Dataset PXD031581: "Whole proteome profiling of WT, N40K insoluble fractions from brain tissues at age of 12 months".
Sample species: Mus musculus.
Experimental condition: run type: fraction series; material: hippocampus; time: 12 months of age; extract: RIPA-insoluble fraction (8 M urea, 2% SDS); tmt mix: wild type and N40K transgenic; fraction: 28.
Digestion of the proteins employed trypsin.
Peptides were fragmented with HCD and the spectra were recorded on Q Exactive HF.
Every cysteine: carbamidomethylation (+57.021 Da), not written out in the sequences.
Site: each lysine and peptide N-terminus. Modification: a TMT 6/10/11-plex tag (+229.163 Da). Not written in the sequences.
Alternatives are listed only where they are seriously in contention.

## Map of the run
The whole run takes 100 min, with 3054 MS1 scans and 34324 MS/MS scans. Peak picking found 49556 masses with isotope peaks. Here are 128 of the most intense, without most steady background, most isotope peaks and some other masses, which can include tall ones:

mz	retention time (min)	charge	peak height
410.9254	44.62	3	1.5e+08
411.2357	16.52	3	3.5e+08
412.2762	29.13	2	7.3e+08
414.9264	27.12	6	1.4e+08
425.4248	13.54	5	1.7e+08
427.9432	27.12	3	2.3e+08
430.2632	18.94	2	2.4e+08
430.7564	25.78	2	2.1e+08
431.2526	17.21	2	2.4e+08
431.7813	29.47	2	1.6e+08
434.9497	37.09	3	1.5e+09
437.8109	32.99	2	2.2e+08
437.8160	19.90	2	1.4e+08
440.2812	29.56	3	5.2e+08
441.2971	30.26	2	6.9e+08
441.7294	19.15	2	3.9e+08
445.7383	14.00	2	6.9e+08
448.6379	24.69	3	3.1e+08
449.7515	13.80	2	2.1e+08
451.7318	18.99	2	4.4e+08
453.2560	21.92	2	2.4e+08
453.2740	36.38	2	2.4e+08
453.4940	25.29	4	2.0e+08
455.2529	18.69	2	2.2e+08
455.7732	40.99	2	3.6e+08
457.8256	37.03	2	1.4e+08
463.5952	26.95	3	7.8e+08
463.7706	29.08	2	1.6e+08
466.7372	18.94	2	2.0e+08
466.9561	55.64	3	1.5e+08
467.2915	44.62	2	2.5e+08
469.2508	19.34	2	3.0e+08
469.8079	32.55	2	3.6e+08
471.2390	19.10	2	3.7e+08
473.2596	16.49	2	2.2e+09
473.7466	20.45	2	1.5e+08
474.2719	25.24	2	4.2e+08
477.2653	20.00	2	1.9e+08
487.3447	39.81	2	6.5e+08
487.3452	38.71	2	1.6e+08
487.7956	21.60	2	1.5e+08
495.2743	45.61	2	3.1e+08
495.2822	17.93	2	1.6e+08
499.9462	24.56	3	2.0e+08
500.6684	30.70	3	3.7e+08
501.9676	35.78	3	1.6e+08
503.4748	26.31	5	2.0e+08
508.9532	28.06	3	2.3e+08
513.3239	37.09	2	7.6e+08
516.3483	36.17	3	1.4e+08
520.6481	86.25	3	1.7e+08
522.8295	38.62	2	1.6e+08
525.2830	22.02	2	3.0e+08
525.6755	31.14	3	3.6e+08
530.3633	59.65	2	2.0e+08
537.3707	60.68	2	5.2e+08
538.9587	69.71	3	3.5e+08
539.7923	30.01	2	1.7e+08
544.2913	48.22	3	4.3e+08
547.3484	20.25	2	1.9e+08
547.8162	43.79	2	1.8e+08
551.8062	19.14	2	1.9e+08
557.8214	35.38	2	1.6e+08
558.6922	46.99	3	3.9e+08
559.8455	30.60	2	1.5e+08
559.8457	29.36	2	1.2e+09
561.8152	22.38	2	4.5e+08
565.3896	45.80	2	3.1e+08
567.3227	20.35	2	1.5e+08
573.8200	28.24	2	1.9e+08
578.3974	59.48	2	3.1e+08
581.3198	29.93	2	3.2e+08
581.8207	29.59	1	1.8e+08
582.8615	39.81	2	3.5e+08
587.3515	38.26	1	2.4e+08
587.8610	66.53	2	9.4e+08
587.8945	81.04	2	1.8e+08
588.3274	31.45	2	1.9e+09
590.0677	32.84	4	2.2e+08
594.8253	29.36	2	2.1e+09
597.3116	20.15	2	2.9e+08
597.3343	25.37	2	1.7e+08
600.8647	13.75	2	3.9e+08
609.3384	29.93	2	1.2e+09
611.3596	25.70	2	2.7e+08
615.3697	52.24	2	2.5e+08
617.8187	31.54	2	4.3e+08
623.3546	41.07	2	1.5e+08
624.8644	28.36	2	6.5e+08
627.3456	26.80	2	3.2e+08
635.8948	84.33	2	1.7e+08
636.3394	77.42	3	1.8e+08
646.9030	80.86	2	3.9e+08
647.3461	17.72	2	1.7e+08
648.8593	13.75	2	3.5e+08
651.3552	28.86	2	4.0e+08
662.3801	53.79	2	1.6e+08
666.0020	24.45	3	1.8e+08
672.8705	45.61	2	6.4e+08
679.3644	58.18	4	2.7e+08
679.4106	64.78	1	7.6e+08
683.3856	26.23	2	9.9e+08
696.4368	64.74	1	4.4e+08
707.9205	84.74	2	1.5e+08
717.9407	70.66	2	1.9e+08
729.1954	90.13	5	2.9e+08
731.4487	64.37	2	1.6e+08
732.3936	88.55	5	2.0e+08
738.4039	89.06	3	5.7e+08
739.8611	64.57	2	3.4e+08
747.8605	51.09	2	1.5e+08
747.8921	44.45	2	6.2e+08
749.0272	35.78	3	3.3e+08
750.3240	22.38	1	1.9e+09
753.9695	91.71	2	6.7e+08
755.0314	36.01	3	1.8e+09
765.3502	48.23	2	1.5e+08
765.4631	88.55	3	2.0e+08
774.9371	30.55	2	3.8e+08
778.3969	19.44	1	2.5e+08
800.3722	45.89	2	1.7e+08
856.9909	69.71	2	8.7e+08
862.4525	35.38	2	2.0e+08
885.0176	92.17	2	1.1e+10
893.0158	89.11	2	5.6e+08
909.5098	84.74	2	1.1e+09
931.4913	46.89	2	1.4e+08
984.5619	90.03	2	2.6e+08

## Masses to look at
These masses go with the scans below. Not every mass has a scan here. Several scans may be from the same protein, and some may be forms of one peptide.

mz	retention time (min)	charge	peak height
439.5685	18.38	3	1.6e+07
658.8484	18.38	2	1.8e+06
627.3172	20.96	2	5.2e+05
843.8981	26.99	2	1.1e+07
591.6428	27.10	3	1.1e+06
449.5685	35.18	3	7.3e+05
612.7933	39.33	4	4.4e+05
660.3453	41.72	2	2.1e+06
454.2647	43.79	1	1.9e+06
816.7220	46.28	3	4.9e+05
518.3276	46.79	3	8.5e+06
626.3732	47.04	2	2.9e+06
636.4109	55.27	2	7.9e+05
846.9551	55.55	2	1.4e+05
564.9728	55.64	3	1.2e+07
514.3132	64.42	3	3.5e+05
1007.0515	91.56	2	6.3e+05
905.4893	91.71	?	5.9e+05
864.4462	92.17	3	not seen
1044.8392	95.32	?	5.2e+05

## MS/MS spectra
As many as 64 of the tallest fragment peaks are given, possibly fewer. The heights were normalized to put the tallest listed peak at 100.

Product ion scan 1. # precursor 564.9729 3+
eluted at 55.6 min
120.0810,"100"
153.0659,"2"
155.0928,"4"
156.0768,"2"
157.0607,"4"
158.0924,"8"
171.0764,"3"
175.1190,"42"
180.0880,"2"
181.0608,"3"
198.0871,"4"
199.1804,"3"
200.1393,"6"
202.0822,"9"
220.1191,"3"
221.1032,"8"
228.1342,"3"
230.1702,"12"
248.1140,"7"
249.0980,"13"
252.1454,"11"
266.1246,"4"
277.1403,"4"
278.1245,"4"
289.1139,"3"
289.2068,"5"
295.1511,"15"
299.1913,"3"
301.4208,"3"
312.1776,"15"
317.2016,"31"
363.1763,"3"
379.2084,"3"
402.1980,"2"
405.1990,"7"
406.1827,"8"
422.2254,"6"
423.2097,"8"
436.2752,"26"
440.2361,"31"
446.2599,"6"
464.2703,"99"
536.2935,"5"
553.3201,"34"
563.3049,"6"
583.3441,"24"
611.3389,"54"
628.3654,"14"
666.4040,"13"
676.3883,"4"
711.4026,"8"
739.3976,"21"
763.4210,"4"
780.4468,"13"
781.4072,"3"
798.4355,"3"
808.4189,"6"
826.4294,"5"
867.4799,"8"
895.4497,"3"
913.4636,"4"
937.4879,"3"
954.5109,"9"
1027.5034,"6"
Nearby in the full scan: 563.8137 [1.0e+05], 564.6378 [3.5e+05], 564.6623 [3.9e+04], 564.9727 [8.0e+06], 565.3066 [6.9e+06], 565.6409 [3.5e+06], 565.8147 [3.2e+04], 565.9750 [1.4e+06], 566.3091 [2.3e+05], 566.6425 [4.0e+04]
Matched peaks: y1 at 175.1190 | y2 at 312.1776 | y3 at 440.2361 | y4 at 553.3201 | y5 at 666.4040 | y6 at 780.4468 | y7 at 867.4799 | y8 at 954.5109 | b1 at 317.2016 | b2 at 464.2703 | b3 at 611.3389 | b4 at 739.3976 | b5 at 826.4294 | b6 at 913.4636 | b7 at 1027.5034 | y1-NH3 at 158.0924 | y2-NH3 at 295.1511 | y3-H2O at 422.2254 | y3-NH3 at 423.2097 | y4-NH3 at 536.2935 | y6-NH3 at 763.4210 | y8-NH3 at 937.4879 | b2-H2O at 446.2599 | b5-H2O at 808.4189 | b6-H2O at 895.4497 | a1 at 289.2068 | a2 at 436.2752 | a3 at 583.3441 | a4 at 711.4026 | a5 at 798.4355 | internal-NL-CO at 200.1393 | internal-SN at 202.0822 | internal-NL at 228.1342 | internal-QH at 266.1246 | internal-SSN at 289.1139 | internal-IQH at 379.2084 | internal-SSNL at 402.1980 | F immonium at 120.0810 | intact tag at 230.1702
Proposed peptide: SFFQSSNLIQHR - 99%

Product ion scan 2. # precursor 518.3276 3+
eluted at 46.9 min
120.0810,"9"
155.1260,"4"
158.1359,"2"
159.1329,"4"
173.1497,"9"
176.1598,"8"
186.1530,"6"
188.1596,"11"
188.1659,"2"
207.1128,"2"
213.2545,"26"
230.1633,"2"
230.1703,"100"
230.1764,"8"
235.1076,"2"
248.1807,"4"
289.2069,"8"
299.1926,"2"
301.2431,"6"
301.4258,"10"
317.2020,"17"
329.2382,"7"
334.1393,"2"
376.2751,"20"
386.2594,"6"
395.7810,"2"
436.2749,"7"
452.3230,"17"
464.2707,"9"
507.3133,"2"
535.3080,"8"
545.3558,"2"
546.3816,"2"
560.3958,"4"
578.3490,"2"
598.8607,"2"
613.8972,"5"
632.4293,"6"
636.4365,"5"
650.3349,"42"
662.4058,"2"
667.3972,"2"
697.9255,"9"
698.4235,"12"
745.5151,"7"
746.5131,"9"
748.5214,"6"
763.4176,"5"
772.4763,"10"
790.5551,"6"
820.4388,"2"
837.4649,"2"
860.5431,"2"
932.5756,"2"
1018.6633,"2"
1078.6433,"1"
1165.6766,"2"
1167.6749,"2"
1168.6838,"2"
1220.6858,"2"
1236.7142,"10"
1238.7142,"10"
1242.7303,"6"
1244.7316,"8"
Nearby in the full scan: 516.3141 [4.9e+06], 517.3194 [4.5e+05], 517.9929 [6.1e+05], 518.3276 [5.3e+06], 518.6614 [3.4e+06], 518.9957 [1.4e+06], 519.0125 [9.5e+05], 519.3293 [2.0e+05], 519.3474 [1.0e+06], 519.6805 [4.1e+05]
Matched peaks: y1 at 376.2751 | y3 at 790.5551 | y3²⁺ at 395.7810 | y4²⁺ at 452.3230 | y5 at 1018.6633 | y6²⁺ at 545.3558 | b1 at 317.2020 | b2 at 464.2707 | b3 at 535.3080 | b4 at 650.3349 | b5 at 763.4176 | b6 at 820.4388 | a1 at 289.2069 | a2 at 436.2749 | a3 at 507.3133 | internal-FAD at 334.1393 | F immonium at 120.0810 | intact tag at 230.1703
Proposed peptide: SFADIGKK - 99%

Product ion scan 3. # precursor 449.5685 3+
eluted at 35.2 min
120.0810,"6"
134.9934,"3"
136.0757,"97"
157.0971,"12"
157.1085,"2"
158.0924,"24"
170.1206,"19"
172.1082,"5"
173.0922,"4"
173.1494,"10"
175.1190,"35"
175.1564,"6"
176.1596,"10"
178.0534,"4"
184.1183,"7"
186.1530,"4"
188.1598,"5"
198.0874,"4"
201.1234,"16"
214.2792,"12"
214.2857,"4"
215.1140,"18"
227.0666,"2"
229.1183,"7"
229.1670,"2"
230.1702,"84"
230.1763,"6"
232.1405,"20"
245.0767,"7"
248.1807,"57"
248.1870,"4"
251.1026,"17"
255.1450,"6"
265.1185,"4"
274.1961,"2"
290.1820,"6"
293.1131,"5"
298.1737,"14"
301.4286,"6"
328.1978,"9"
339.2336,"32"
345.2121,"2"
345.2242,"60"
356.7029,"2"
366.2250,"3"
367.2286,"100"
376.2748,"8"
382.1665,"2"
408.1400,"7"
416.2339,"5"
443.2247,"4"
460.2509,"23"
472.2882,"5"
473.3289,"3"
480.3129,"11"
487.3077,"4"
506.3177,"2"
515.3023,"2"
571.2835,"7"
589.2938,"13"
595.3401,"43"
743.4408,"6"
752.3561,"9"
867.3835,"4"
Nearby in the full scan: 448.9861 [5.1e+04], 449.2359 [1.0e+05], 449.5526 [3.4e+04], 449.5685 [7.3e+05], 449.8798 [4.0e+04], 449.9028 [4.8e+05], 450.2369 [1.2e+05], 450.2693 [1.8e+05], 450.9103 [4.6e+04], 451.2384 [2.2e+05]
Matched peaks: y1 at 175.1190 | y2 at 232.1405 | y3 at 345.2242 | y4 at 460.2509 | y5 at 589.2938 | y6 at 752.3561 | y7 at 867.3835 | b1 at 367.2286 | b1²⁺ at 184.1183 | b2 at 480.3129 | b3 at 595.3401 | b3²⁺ at 298.1737 | y1-H2O at 157.1085 | y1-NH3 at 158.0924 | y2-NH3 at 215.1140 | y3-NH3 at 328.1978 | y4-NH3 at 443.2247 | y5-H2O at 571.2835 | a1 at 339.2336 | internal-LD-CO at 201.1234 | internal-ED-H2O at 227.0666 | internal-LD at 229.1183 | internal-ED at 245.0767 | internal-YE-CO at 265.1185 | internal-YE at 293.1131 | internal-DYE at 408.1400 | Y immonium at 136.0757 | intact tag at 230.1702
Proposed peptide: HLDYEDLGR - 99%

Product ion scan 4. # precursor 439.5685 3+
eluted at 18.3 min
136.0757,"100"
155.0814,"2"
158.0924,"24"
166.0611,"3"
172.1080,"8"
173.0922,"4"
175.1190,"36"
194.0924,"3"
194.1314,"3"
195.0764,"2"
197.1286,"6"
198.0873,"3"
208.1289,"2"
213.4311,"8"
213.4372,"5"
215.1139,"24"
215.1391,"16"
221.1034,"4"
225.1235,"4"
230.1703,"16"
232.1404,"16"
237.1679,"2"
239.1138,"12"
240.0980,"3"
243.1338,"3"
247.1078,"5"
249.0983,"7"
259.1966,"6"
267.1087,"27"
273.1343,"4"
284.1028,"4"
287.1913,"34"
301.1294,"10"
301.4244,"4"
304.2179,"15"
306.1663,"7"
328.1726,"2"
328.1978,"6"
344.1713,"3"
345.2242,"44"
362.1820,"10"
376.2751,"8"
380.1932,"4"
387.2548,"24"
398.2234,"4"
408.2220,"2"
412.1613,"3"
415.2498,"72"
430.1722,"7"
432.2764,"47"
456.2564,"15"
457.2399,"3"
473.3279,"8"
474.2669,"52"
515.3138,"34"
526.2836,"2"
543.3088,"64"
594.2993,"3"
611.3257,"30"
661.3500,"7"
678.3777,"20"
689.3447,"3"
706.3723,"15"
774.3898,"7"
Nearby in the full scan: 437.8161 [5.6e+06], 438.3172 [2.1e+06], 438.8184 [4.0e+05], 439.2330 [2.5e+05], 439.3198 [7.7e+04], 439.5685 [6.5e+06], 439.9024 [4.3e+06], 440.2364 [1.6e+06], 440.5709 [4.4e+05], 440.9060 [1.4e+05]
Matched peaks: y1 at 175.1190 | y2 at 232.1404 | y3 at 345.2242 | y4 at 474.2669 | y5 at 611.3257 | y5²⁺ at 306.1663 | y6 at 774.3898 | y8³⁺ at 344.1713 | b1 at 287.1913 | b2 at 415.2498 | b3 at 543.3088 | b4 at 706.3723 | y1-NH3 at 158.0924 | y2-NH3 at 215.1139 | y3-NH3 at 328.1978 | y4-H2O at 456.2564 | y4-NH3 at 457.2399 | y5-NH3 at 594.2993 | b2-NH3 at 398.2234 | b3-NH3 at 526.2836 | b4-NH3 at 689.3447 | a1 at 259.1966 | a2 at 387.2548 | a3 at 515.3138 | a4 at 678.3777 | internal-EI-CO at 215.1391 | internal-EI-H2O at 225.1235 | internal-HE-CO at 239.1138 | internal-EI at 243.1338 | internal-HE-H2O at 249.0983 | internal-HE at 267.1087 | internal-YH-CO at 273.1343 | internal-YH at 301.1294 | internal-HEI-H2O at 362.1820 | internal-HEI at 380.1932 | internal-YHE-H2O at 412.1613 | internal-YHE at 430.1722 | Y immonium at 136.0757 | intact tag at 230.1703
Proposed peptide: GQQYHEIGR - 99%

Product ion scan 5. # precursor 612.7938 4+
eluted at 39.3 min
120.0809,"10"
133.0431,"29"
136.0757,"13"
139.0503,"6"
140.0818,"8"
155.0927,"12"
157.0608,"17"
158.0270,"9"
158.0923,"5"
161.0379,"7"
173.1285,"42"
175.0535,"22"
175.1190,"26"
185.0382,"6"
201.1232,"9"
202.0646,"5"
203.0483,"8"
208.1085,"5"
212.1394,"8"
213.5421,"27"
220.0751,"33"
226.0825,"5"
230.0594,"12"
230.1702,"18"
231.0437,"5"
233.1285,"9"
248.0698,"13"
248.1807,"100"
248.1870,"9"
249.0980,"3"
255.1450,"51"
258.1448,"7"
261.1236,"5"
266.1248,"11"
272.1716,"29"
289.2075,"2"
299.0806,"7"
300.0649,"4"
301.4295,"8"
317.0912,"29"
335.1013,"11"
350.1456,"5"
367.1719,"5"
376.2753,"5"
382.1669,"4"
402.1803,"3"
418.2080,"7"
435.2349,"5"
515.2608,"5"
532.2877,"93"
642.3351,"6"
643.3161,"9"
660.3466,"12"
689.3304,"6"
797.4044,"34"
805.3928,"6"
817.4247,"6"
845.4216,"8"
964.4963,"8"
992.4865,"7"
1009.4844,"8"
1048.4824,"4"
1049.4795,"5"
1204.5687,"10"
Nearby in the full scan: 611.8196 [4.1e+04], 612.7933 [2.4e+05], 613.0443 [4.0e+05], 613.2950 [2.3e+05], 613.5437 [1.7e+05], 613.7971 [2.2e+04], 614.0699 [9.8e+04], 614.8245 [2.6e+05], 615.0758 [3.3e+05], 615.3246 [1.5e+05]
Matched peaks: y1 at 175.1190 | y2 at 272.1716 | y3 at 435.2349 | y4 at 532.2877 | y5 at 660.3466 | y6 at 797.4044 | y8 at 1009.4844 | y1-NH3 at 158.0923 | y2-NH3 at 255.1450 | y3-NH3 at 418.2080 | y4-NH3 at 515.2608 | y5-NH3 at 643.3161 | internal-SIG at 258.1448 | internal-PDH at 350.1456 | F immonium at 120.0809 | C(cam) immonium at 133.0431 | Y immonium at 136.0757 | intact tag at 230.1702
Proposed peptide: CSSIGVQDSEFPDHQPYPR - 90%

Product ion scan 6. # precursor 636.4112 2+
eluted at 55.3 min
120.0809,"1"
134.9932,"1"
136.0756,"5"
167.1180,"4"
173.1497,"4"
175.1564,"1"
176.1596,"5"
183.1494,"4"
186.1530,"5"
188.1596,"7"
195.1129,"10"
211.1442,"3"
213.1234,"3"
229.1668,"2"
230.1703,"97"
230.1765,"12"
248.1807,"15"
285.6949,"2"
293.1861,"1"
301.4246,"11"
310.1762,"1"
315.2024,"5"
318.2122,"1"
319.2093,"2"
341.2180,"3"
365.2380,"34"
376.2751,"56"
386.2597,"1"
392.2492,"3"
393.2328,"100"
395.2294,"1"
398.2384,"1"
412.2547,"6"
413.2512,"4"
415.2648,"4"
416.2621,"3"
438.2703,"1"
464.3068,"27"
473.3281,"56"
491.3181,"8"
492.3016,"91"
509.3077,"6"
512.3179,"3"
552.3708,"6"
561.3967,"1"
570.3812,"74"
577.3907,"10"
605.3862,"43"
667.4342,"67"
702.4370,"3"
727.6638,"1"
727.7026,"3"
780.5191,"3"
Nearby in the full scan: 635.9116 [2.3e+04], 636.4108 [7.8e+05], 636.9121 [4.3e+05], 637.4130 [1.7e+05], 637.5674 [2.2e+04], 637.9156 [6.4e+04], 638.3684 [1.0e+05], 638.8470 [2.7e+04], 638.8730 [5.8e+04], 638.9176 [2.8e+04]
Matched peaks: y1 at 376.2751 | y2 at 473.3281 | y3 at 570.3812 | y4 at 667.4342 | y5 at 780.5191 | b1 at 393.2328 | b2 at 492.3016 | b3 at 605.3862 | b4 at 702.4370 | y3-H2O at 552.3708 | a1 at 365.2380 | a2 at 464.3068 | a3 at 577.3907 | internal-PP-CO at 167.1180 | internal-LP-CO at 183.1494 | internal-PP at 195.1129 | internal-LP at 211.1442 | Y immonium at 136.0756 | intact tag at 230.1703
Proposed peptide: YVLPPPK - 99%

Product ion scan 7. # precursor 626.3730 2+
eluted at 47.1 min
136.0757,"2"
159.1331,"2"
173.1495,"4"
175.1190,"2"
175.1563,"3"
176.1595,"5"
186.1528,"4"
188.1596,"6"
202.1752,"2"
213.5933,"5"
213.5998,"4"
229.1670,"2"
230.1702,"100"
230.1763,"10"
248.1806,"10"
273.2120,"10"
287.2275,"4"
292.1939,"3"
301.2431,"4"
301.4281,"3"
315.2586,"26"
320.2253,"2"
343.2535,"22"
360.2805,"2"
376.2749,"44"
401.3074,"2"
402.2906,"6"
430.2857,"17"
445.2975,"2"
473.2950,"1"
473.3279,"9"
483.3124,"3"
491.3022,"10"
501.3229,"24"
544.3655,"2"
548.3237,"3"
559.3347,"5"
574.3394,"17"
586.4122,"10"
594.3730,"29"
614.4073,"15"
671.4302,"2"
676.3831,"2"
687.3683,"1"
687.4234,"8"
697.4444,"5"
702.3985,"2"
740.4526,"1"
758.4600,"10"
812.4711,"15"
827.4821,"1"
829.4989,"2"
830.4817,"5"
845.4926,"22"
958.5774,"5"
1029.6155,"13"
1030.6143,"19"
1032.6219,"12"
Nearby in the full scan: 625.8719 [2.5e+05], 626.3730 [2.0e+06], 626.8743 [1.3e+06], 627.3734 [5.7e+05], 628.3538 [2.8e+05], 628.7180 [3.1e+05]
Matched peaks: y1 at 376.2749 | y2 at 491.3022 | b1 at 343.2535 | b2 at 430.2857 | b3 at 501.3229 | b4 at 614.4073 | y2-H2O at 473.2950 | y3-CH4SO at 574.3394 | y4-CH4SO at 687.4234 | y5-CH4SO at 758.4600 | y6-CH4SO at 845.4926 | b3-H2O at 483.3124 | b5-CH4SO at 697.4444 | b6-CH4SO at 812.4711 | a1 at 315.2586 | a2 at 402.2906 | a3 at 473.3279 | a4 at 586.4122 | parent-CH4SO²⁺ at 594.3730 | intact tag at 230.1702
Proposed peptide: ISALM(+15.99)DK - 99%

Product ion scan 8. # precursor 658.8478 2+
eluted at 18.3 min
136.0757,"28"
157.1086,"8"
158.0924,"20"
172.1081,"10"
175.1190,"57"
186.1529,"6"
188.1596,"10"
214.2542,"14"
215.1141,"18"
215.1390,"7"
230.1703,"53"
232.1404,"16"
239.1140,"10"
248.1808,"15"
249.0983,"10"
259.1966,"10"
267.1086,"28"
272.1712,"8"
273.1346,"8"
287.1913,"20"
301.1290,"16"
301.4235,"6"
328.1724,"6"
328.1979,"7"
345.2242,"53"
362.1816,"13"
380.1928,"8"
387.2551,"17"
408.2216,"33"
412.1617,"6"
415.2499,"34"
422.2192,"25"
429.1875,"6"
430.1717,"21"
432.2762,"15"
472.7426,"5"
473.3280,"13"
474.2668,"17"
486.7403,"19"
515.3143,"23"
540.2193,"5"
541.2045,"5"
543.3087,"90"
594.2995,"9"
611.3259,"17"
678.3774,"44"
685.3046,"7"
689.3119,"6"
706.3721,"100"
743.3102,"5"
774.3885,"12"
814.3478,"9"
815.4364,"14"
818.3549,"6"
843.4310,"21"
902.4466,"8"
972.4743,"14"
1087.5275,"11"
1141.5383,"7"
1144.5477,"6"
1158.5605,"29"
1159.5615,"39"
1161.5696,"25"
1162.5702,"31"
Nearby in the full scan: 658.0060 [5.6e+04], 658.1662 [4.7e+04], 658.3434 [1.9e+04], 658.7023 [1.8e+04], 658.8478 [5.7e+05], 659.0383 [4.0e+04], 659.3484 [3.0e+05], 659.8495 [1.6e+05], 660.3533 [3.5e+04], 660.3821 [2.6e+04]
Same neutral mass as scan 4, at another charge and at about the same time. The peaks in common include that scan's b3, b4, y1, y2, y3, y4, y5 and y6.
Matched peaks: y1 at 175.1190 | y2 at 232.1404 | y3 at 345.2242 | y4 at 474.2668 | y5 at 611.3259 | y6 at 774.3885 | y7 at 902.4466 | b1 at 287.1913 | b2 at 415.2499 | b3 at 543.3087 | b4 at 706.3721 | b5 at 843.4310 | b5²⁺ at 422.2192 | b6 at 972.4743 | b6²⁺ at 486.7403 | y1-H2O at 157.1086 | y1-NH3 at 158.0924 | y2-NH3 at 215.1141 | y3-NH3 at 328.1979 | y5-NH3 at 594.2995 | a1 at 259.1966 | a2 at 387.2551 | a3 at 515.3143 | a4 at 678.3774 | a5 at 815.4364 | internal-HE-CO at 239.1140 | internal-HE-H2O at 249.0983 | internal-HE at 267.1086 | internal-YH-CO at 273.1346 | internal-YH at 301.1290 | internal-HEI-H2O at 362.1816 | internal-HEI at 380.1928 | internal-YHE-H2O at 412.1617 | internal-QYH at 429.1875 | internal-YHE at 430.1717 | Y immonium at 136.0757 | intact tag at 230.1703
Proposed peptide: GQQYHEIGR - 99%

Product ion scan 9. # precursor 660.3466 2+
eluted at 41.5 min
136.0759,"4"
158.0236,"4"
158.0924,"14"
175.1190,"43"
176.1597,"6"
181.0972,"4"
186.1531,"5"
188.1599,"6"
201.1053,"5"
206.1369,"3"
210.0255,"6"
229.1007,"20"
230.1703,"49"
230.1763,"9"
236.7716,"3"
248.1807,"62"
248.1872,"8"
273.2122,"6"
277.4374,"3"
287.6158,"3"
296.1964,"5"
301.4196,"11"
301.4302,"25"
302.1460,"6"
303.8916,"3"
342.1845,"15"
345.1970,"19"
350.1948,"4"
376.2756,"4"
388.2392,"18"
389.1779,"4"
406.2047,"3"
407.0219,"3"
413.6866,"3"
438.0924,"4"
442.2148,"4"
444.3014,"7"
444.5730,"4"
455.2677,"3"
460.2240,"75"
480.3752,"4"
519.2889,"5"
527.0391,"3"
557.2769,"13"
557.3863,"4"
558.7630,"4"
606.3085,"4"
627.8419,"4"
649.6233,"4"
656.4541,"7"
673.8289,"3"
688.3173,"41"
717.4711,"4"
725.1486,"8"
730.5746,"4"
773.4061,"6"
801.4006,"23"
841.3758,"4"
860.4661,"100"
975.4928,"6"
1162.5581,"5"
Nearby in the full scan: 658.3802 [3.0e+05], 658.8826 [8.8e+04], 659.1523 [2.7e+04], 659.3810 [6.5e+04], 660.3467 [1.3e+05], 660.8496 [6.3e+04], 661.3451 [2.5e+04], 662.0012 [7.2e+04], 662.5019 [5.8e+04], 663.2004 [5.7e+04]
Matched peaks: y1 at 175.1190 | y4 at 406.2047 | y5 at 519.2889 | y8 at 860.4661 | y9 at 975.4928 | b1 at 345.1970 | b2 at 460.2240 | b3 at 557.2769 | b4 at 688.3173 | b5 at 801.4006 | y1-NH3 at 158.0924 | y3-NH3 at 302.1460 | y4-NH3 at 389.1779 | b2-H2O at 442.2148 | a5 at 773.4061 | internal-PM-CO at 201.1053 | internal-PM at 229.1007 | internal-PML at 342.1845 | internal-PMLL at 455.2677 | intact tag at 230.1703
Proposed peptide: DDPMLLSSGR - 99%

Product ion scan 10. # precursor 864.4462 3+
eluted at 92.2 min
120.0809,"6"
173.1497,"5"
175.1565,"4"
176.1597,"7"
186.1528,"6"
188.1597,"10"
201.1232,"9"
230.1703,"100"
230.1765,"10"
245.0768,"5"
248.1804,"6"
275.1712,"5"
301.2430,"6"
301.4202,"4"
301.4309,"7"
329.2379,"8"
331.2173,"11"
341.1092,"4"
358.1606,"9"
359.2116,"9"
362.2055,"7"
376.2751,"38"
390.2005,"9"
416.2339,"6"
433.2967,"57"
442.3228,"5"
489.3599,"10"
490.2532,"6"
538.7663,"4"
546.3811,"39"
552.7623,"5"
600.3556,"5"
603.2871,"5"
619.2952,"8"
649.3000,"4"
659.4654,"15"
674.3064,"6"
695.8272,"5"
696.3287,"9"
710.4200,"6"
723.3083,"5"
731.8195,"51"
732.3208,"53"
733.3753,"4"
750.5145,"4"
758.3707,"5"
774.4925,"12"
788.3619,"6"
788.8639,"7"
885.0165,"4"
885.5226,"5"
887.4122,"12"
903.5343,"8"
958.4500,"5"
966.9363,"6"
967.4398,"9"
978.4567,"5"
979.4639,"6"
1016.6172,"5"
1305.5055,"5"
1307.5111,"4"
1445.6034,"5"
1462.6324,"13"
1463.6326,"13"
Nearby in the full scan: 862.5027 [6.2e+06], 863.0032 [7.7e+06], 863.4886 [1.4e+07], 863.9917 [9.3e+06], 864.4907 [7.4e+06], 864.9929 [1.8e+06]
Matched peaks: y1 at 376.2751 | y2 at 433.2967 | y3 at 546.3811 | y4 at 659.4654 | y5 at 774.4925 | y6 at 903.5343 | y7 at 1016.6172 | b1 at 359.2116 | b2 at 490.2532 | b3 at 619.2952 | b7²⁺ at 552.7623 | b9²⁺ at 674.3064 | b10 at 1462.6324 | b10²⁺ at 731.8195 | b11²⁺ at 788.3619 | b14²⁺ at 966.9363 | y6-H2O at 885.5226 | b4-NH3 at 758.3707 | b5-NH3 at 887.4122 | b6-NH3 at 958.4500 | b10-NH3 at 1445.6034 | b10-NH3²⁺ at 723.3083 | a1 at 331.2173 | internal-ED at 245.0768 | internal-LED at 358.1606 | intact tag at 230.1703 | b10²⁺ 13C at 732.3208 | b11²⁺ 13C at 788.8639 | b14²⁺ 13C at 967.4398 | b10 13C at 1463.6326
Proposed peptide: EMEREAEENDLLEDILGK - 99%

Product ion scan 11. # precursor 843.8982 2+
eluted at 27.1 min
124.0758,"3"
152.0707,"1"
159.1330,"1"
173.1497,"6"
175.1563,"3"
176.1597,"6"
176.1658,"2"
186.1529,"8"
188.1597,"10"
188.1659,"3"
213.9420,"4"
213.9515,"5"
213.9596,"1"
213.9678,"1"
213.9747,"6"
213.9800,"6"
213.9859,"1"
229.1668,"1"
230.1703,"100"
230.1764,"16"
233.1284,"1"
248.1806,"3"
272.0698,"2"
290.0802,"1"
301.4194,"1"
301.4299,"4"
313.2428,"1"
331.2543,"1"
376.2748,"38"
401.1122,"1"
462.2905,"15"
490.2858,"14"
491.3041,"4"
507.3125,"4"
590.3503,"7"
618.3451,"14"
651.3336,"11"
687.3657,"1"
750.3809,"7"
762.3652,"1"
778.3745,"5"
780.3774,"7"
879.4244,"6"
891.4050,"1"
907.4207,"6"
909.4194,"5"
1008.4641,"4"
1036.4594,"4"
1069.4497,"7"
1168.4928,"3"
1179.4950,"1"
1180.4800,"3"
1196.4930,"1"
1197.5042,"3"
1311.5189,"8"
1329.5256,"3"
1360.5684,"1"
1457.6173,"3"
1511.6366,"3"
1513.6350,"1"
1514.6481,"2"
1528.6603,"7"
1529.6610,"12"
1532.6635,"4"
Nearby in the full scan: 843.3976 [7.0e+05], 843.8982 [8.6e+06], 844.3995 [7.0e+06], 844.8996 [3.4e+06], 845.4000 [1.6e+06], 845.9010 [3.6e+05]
Matched peaks: y1 at 376.2748 | y2 at 491.3041 | y3 at 651.3336 | y4 at 780.3774 | y5 at 909.4194 | y6 at 1069.4497 | y7 at 1197.5042 | y8 at 1360.5684 | b2 at 490.2858 | b3 at 618.3451 | b4 at 778.3745 | b5 at 907.4207 | b6 at 1036.4594 | b7 at 1196.4930 | b8 at 1311.5189 | y4-H2O at 762.3652 | y5-H2O at 891.4050 | y7-H2O at 1179.4950 | y7-NH3 at 1180.4800 | a2 at 462.2905 | a3 at 590.3503 | a4 at 750.3809 | a5 at 879.4244 | a6 at 1008.4641 | a7 at 1168.4928 | intact tag at 230.1703
Proposed peptide: PYQCEECDK - 99%

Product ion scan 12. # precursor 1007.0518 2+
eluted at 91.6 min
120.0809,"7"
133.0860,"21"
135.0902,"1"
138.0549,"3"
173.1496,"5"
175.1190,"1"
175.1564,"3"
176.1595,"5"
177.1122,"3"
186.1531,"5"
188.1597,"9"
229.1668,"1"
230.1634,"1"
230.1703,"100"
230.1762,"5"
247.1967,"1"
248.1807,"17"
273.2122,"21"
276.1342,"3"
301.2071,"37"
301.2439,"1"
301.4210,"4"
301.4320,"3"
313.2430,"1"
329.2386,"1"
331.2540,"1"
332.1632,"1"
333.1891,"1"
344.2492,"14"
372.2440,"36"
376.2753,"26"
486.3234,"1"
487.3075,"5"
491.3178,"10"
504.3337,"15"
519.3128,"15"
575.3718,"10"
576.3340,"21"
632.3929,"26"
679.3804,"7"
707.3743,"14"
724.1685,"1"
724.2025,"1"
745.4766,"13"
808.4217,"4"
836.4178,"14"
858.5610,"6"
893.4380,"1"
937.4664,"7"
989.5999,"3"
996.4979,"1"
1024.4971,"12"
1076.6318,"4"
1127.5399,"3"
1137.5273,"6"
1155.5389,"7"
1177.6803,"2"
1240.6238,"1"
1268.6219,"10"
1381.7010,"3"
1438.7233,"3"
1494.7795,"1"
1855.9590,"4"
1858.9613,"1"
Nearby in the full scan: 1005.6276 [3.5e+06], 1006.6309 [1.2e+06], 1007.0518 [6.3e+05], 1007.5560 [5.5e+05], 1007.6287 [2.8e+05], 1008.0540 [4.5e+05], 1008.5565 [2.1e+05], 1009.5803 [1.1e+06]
Matched peaks: y1 at 376.2753 | y2 at 504.3337 | y3 at 575.3718 | y4 at 632.3929 | y5 at 745.4766 | y6 at 858.5610 | y7 at 989.5999 | y8 at 1076.6318 | y9 at 1177.6803 | y12 at 1494.7795 | b1 at 301.2071 | b2 at 372.2440 | b3 at 519.3128 | b4 at 576.3340 | b5 at 707.3743 | b6 at 836.4178 | b7 at 937.4664 | b8 at 1024.4971 | b9 at 1155.5389 | b10 at 1268.6219 | b11 at 1381.7010 | b12 at 1438.7233 | y2-H2O at 486.3234 | y2-NH3 at 487.3075 | b9-H2O at 1137.5273 | a1 at 273.2122 | a2 at 344.2492 | a3 at 491.3178 | a5 at 679.3804 | a6 at 808.4217 | a8 at 996.4979 | a9 at 1127.5399 | a10 at 1240.6238 | internal-AFG at 276.1342 | internal-SML at 332.1632 | F immonium at 120.0809 | intact tag at 230.1703
Proposed peptide: AAFGMETSMLLGAQK - 99%

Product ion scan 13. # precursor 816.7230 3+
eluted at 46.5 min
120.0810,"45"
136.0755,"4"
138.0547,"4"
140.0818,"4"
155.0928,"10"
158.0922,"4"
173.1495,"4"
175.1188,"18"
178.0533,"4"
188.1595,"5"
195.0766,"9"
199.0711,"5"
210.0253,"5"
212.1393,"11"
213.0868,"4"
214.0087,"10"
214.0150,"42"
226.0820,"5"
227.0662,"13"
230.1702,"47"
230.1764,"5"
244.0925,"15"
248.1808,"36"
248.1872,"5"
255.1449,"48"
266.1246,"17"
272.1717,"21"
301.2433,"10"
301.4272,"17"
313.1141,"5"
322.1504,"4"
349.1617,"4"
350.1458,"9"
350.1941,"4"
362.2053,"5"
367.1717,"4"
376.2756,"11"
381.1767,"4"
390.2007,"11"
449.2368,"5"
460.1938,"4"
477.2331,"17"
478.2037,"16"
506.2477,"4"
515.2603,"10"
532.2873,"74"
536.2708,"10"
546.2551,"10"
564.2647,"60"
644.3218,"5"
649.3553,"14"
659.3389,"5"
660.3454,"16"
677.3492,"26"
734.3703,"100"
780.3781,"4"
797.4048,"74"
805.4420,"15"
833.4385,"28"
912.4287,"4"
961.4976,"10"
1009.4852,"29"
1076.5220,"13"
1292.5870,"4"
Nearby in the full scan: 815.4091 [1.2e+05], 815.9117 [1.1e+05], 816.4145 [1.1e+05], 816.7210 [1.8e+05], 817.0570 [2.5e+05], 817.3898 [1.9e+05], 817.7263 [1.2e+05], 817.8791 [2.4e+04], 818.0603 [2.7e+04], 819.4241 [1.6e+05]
Same neutral mass as scan 5, in a different charge state, but 7 min later. The peaks in common include scan 5's y1, y2, y4, y5, y6 and y8.
Matched peaks: y1 at 175.1188 | y2 at 272.1717 | y4 at 532.2873 | y5 at 660.3454 | y6 at 797.4048 | y7 at 912.4287 | y8 at 1009.4852 | b1 at 390.2007 | b2 at 477.2331 | b3 at 564.2647 | b4 at 677.3492 | b5 at 734.3703 | b6 at 833.4385 | b7 at 961.4976 | b8 at 1076.5220 | b10 at 1292.5870 | y1-NH3 at 158.0922 | y2-NH3 at 255.1449 | y4-NH3 at 515.2603 | y6-NH3 at 780.3781 | b3-H2O at 546.2551 | b4-H2O at 659.3389 | a1 at 362.2053 | a2 at 449.2368 | a3 at 536.2708 | a4 at 649.3553 | a6 at 805.4420 | internal-PD at 213.0868 | internal-QD at 244.0925 | internal-HQ at 266.1246 | internal-PDH at 350.1458 | internal-PDHQ at 478.2037 | F immonium at 120.0810 | Y immonium at 136.0755 | intact tag at 230.1702
Proposed peptide: CSSIGVQDSEFPDHQPYPR - 99%

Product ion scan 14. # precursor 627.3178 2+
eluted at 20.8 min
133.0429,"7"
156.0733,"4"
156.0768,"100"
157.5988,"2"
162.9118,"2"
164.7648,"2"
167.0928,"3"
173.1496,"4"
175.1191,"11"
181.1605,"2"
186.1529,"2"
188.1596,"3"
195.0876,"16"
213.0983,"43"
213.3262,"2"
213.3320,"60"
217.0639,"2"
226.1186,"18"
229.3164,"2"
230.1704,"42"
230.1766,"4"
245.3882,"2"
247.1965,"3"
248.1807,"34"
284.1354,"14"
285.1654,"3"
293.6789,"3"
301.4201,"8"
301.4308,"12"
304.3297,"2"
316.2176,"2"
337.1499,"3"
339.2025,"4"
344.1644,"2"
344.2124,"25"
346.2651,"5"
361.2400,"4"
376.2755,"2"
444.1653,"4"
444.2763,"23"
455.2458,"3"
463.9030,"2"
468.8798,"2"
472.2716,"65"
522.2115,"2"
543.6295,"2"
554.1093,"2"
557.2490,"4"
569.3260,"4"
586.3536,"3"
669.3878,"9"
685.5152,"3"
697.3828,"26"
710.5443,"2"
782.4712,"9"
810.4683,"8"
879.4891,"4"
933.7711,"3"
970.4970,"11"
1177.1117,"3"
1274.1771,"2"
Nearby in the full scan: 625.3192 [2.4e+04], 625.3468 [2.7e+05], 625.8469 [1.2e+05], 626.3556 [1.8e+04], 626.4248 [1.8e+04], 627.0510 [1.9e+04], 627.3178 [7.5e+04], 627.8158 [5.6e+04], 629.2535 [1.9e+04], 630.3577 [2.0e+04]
Matched peaks: y1 at 156.0768 | y2 at 213.0983 | y3 at 284.1354 | y4 at 444.1653 | y5 at 557.2490 | b1 at 344.2124 | b2 at 472.2716 | b3 at 569.3260 | b4 at 697.3828 | b5 at 810.4683 | b6 at 970.4970 | y2-H2O at 195.0876 | b2-NH3 at 455.2458 | a1 at 316.2176 | a2 at 444.2763 | a4 at 669.3878 | a5 at 782.4712 | internal-QP at 226.1186 | internal-PQL at 339.2025 | C(cam) immonium at 133.0429 | intact tag at 230.1704
Proposed peptide: NQPQLCAGH - 99%

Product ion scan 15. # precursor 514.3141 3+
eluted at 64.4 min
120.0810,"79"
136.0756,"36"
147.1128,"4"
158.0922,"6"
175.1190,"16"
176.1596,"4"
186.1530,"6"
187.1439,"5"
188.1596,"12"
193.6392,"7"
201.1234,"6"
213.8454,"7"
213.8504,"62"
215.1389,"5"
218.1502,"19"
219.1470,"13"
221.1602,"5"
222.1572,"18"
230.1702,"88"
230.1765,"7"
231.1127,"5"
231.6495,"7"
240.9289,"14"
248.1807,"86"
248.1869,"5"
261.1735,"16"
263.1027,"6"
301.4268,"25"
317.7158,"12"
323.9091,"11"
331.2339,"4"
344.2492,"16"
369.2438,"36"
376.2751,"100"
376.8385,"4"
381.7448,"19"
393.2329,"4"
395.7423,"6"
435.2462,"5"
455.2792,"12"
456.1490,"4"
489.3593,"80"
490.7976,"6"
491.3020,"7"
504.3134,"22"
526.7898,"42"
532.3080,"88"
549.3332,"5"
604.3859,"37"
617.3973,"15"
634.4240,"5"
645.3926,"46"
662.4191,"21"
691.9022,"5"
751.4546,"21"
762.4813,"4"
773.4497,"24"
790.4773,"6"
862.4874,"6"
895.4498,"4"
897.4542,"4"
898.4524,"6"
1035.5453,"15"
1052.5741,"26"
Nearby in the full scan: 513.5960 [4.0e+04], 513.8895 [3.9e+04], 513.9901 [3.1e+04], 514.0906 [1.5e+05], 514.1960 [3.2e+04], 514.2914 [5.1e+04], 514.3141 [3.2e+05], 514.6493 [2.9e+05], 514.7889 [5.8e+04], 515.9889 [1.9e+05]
Matched peaks: y1 at 376.2751 | y2 at 489.3593 | y3 at 604.3859 | y4 at 751.4546 | b1²⁺ at 193.6392 | b2 at 549.3332 | b3 at 662.4191 | b4 at 790.4773 | b4²⁺ at 395.7423 | b6 at 1052.5741 | b6²⁺ at 526.7898 | y5-NH3 at 862.4874 | b2-NH3 at 532.3080 | b3-NH3 at 645.3926 | b4-NH3 at 773.4497 | b6-NH3 at 1035.5453 | a3 at 634.4240 | a4 at 762.4813 | internal-FD at 263.1027 | F immonium at 120.0810 | Y immonium at 136.0756 | intact tag at 230.1702
Proposed peptide: RYLQFDIK - 99%

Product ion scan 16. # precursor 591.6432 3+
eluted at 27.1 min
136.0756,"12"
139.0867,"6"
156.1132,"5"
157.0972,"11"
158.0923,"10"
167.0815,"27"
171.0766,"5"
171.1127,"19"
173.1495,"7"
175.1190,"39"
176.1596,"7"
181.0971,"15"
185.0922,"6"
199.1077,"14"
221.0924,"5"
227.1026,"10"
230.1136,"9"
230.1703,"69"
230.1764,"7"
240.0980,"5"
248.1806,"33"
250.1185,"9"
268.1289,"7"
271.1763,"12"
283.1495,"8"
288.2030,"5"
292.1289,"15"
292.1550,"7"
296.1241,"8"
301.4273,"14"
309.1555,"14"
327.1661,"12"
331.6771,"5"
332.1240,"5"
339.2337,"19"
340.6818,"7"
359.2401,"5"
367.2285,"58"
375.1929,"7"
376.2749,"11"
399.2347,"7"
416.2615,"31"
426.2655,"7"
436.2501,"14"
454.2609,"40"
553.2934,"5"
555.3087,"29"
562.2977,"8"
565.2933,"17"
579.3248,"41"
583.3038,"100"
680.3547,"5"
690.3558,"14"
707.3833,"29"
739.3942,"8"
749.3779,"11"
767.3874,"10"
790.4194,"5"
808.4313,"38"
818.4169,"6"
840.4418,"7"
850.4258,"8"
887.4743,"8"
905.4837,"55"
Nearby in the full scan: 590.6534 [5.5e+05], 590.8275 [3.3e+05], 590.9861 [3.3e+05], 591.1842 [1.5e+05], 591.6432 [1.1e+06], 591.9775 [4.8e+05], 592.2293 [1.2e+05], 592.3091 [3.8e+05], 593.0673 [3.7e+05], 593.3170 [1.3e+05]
Matched peaks: y1 at 175.1190 | y2 at 288.2030 | y3 at 359.2401 | y4 at 416.2615 | y5 at 579.3248 | y6 at 707.3833 | y7 at 808.4313 | y8 at 905.4837 | b1 at 367.2285 | b2 at 454.2609 | b3 at 583.3038 | b3²⁺ at 292.1550 | b4 at 680.3547 | b4²⁺ at 340.6818 | b5 at 767.3874 | y1-NH3 at 158.0923 | y2-NH3 at 271.1763 | y4-NH3 at 399.2347 | y5-NH3 at 562.2977 | y6-NH3 at 690.3558 | y7-H2O at 790.4194 | y8-H2O at 887.4743 | b2-H2O at 436.2501 | b3-H2O at 565.2933 | b3-H2O²⁺ at 283.1495 | b4-H2O²⁺ at 331.6771 | b5-H2O at 749.3779 | b5-H2O²⁺ at 375.1929 | b6-H2O at 850.4258 | a1 at 339.2337 | a2 at 426.2655 | a3 at 555.3087 | a5 at 739.3942 | internal-PS-CO at 157.0972 | internal-PS-H2O at 167.0815 | internal-TP-CO at 171.1127 | internal-TP-H2O at 181.0971 | internal-PS at 185.0922 | internal-TP at 199.1077 | internal-YG at 221.0924 | internal-EP at 227.1026 | internal-TQ at 230.1136 | internal-QY at 292.1289 | internal-PTQ-H2O at 309.1555 | internal-PTQ at 327.1661 | Y immonium at 136.0756 | intact tag at 230.1703
Proposed peptide: HSEPSTPTQYGALR - 99%

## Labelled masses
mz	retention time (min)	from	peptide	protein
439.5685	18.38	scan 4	GQQYHEIGR	Slc4a10 (or a close relative)
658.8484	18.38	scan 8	GQQYHEIGR	Slc4a10 (or a close relative)
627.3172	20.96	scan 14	NQPQLCAGH	Dlgap2
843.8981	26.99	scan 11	PYQCEECDK	Znf22
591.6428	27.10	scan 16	HSEPSTPTQYGALR	Dlgap2
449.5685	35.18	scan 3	HLDYEDLGR	Cyp46a1
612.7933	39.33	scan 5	CSSIGVQDSEFPDHQPYPR	Dlgap2
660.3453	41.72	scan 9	DDPMLLSSGR	Pcmt1
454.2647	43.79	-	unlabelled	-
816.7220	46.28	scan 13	CSSIGVQDSEFPDHQPYPR	Dlgap2
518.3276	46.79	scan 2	SFADIGKK	Slc4a10 (or a close relative)
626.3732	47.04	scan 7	ISALM(+15.99)DK	Chmp1b1 (or a close relative)
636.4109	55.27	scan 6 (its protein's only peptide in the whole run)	YVLPPPK	Tmem185a (rests on one peptide)
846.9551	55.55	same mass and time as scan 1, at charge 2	SFFQSSNLIQHR	Znf22
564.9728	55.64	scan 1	SFFQSSNLIQHR	Znf22
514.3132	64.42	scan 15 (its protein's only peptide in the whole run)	RYLQFDIK	Ankib1 (rests on one peptide)
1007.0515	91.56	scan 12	AAFGMETSMLLGAQK	Cyp46a1
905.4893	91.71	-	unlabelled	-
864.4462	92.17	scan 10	EMEREAEENDLLEDILGK	Dlgap2
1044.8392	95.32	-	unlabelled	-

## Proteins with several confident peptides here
- Scans 1 and 11: 2 peptides of Zinc finger protein 22 (Znf22, Q9ERU3). These scans cover residues 91-102 and 166-174 of its 237 residues.
- Scans 2, 4 and 8: 2 peptides of Sodium-driven chloride bicarbonate exchanger (Slc4a10, Q5DTL9). These scans cover residues 238-245 and 381-389 of its 1118 residues. Each could also come from a close relative.
- Scans 3 and 12: 2 peptides of Cholesterol 24-hydroxylase (Cyp46a1, Q9WVK8). These scans cover residues 195-209 and 341-349 of its 500 residues.
- Scans 5, 10, 13, 14 and 16: 4 peptides of Disks large-associated protein 2 (Dlgap2, Q8BJ42). These scans cover residues 88-96, 718-736, 810-823 and 892-909 of its 1059 residues.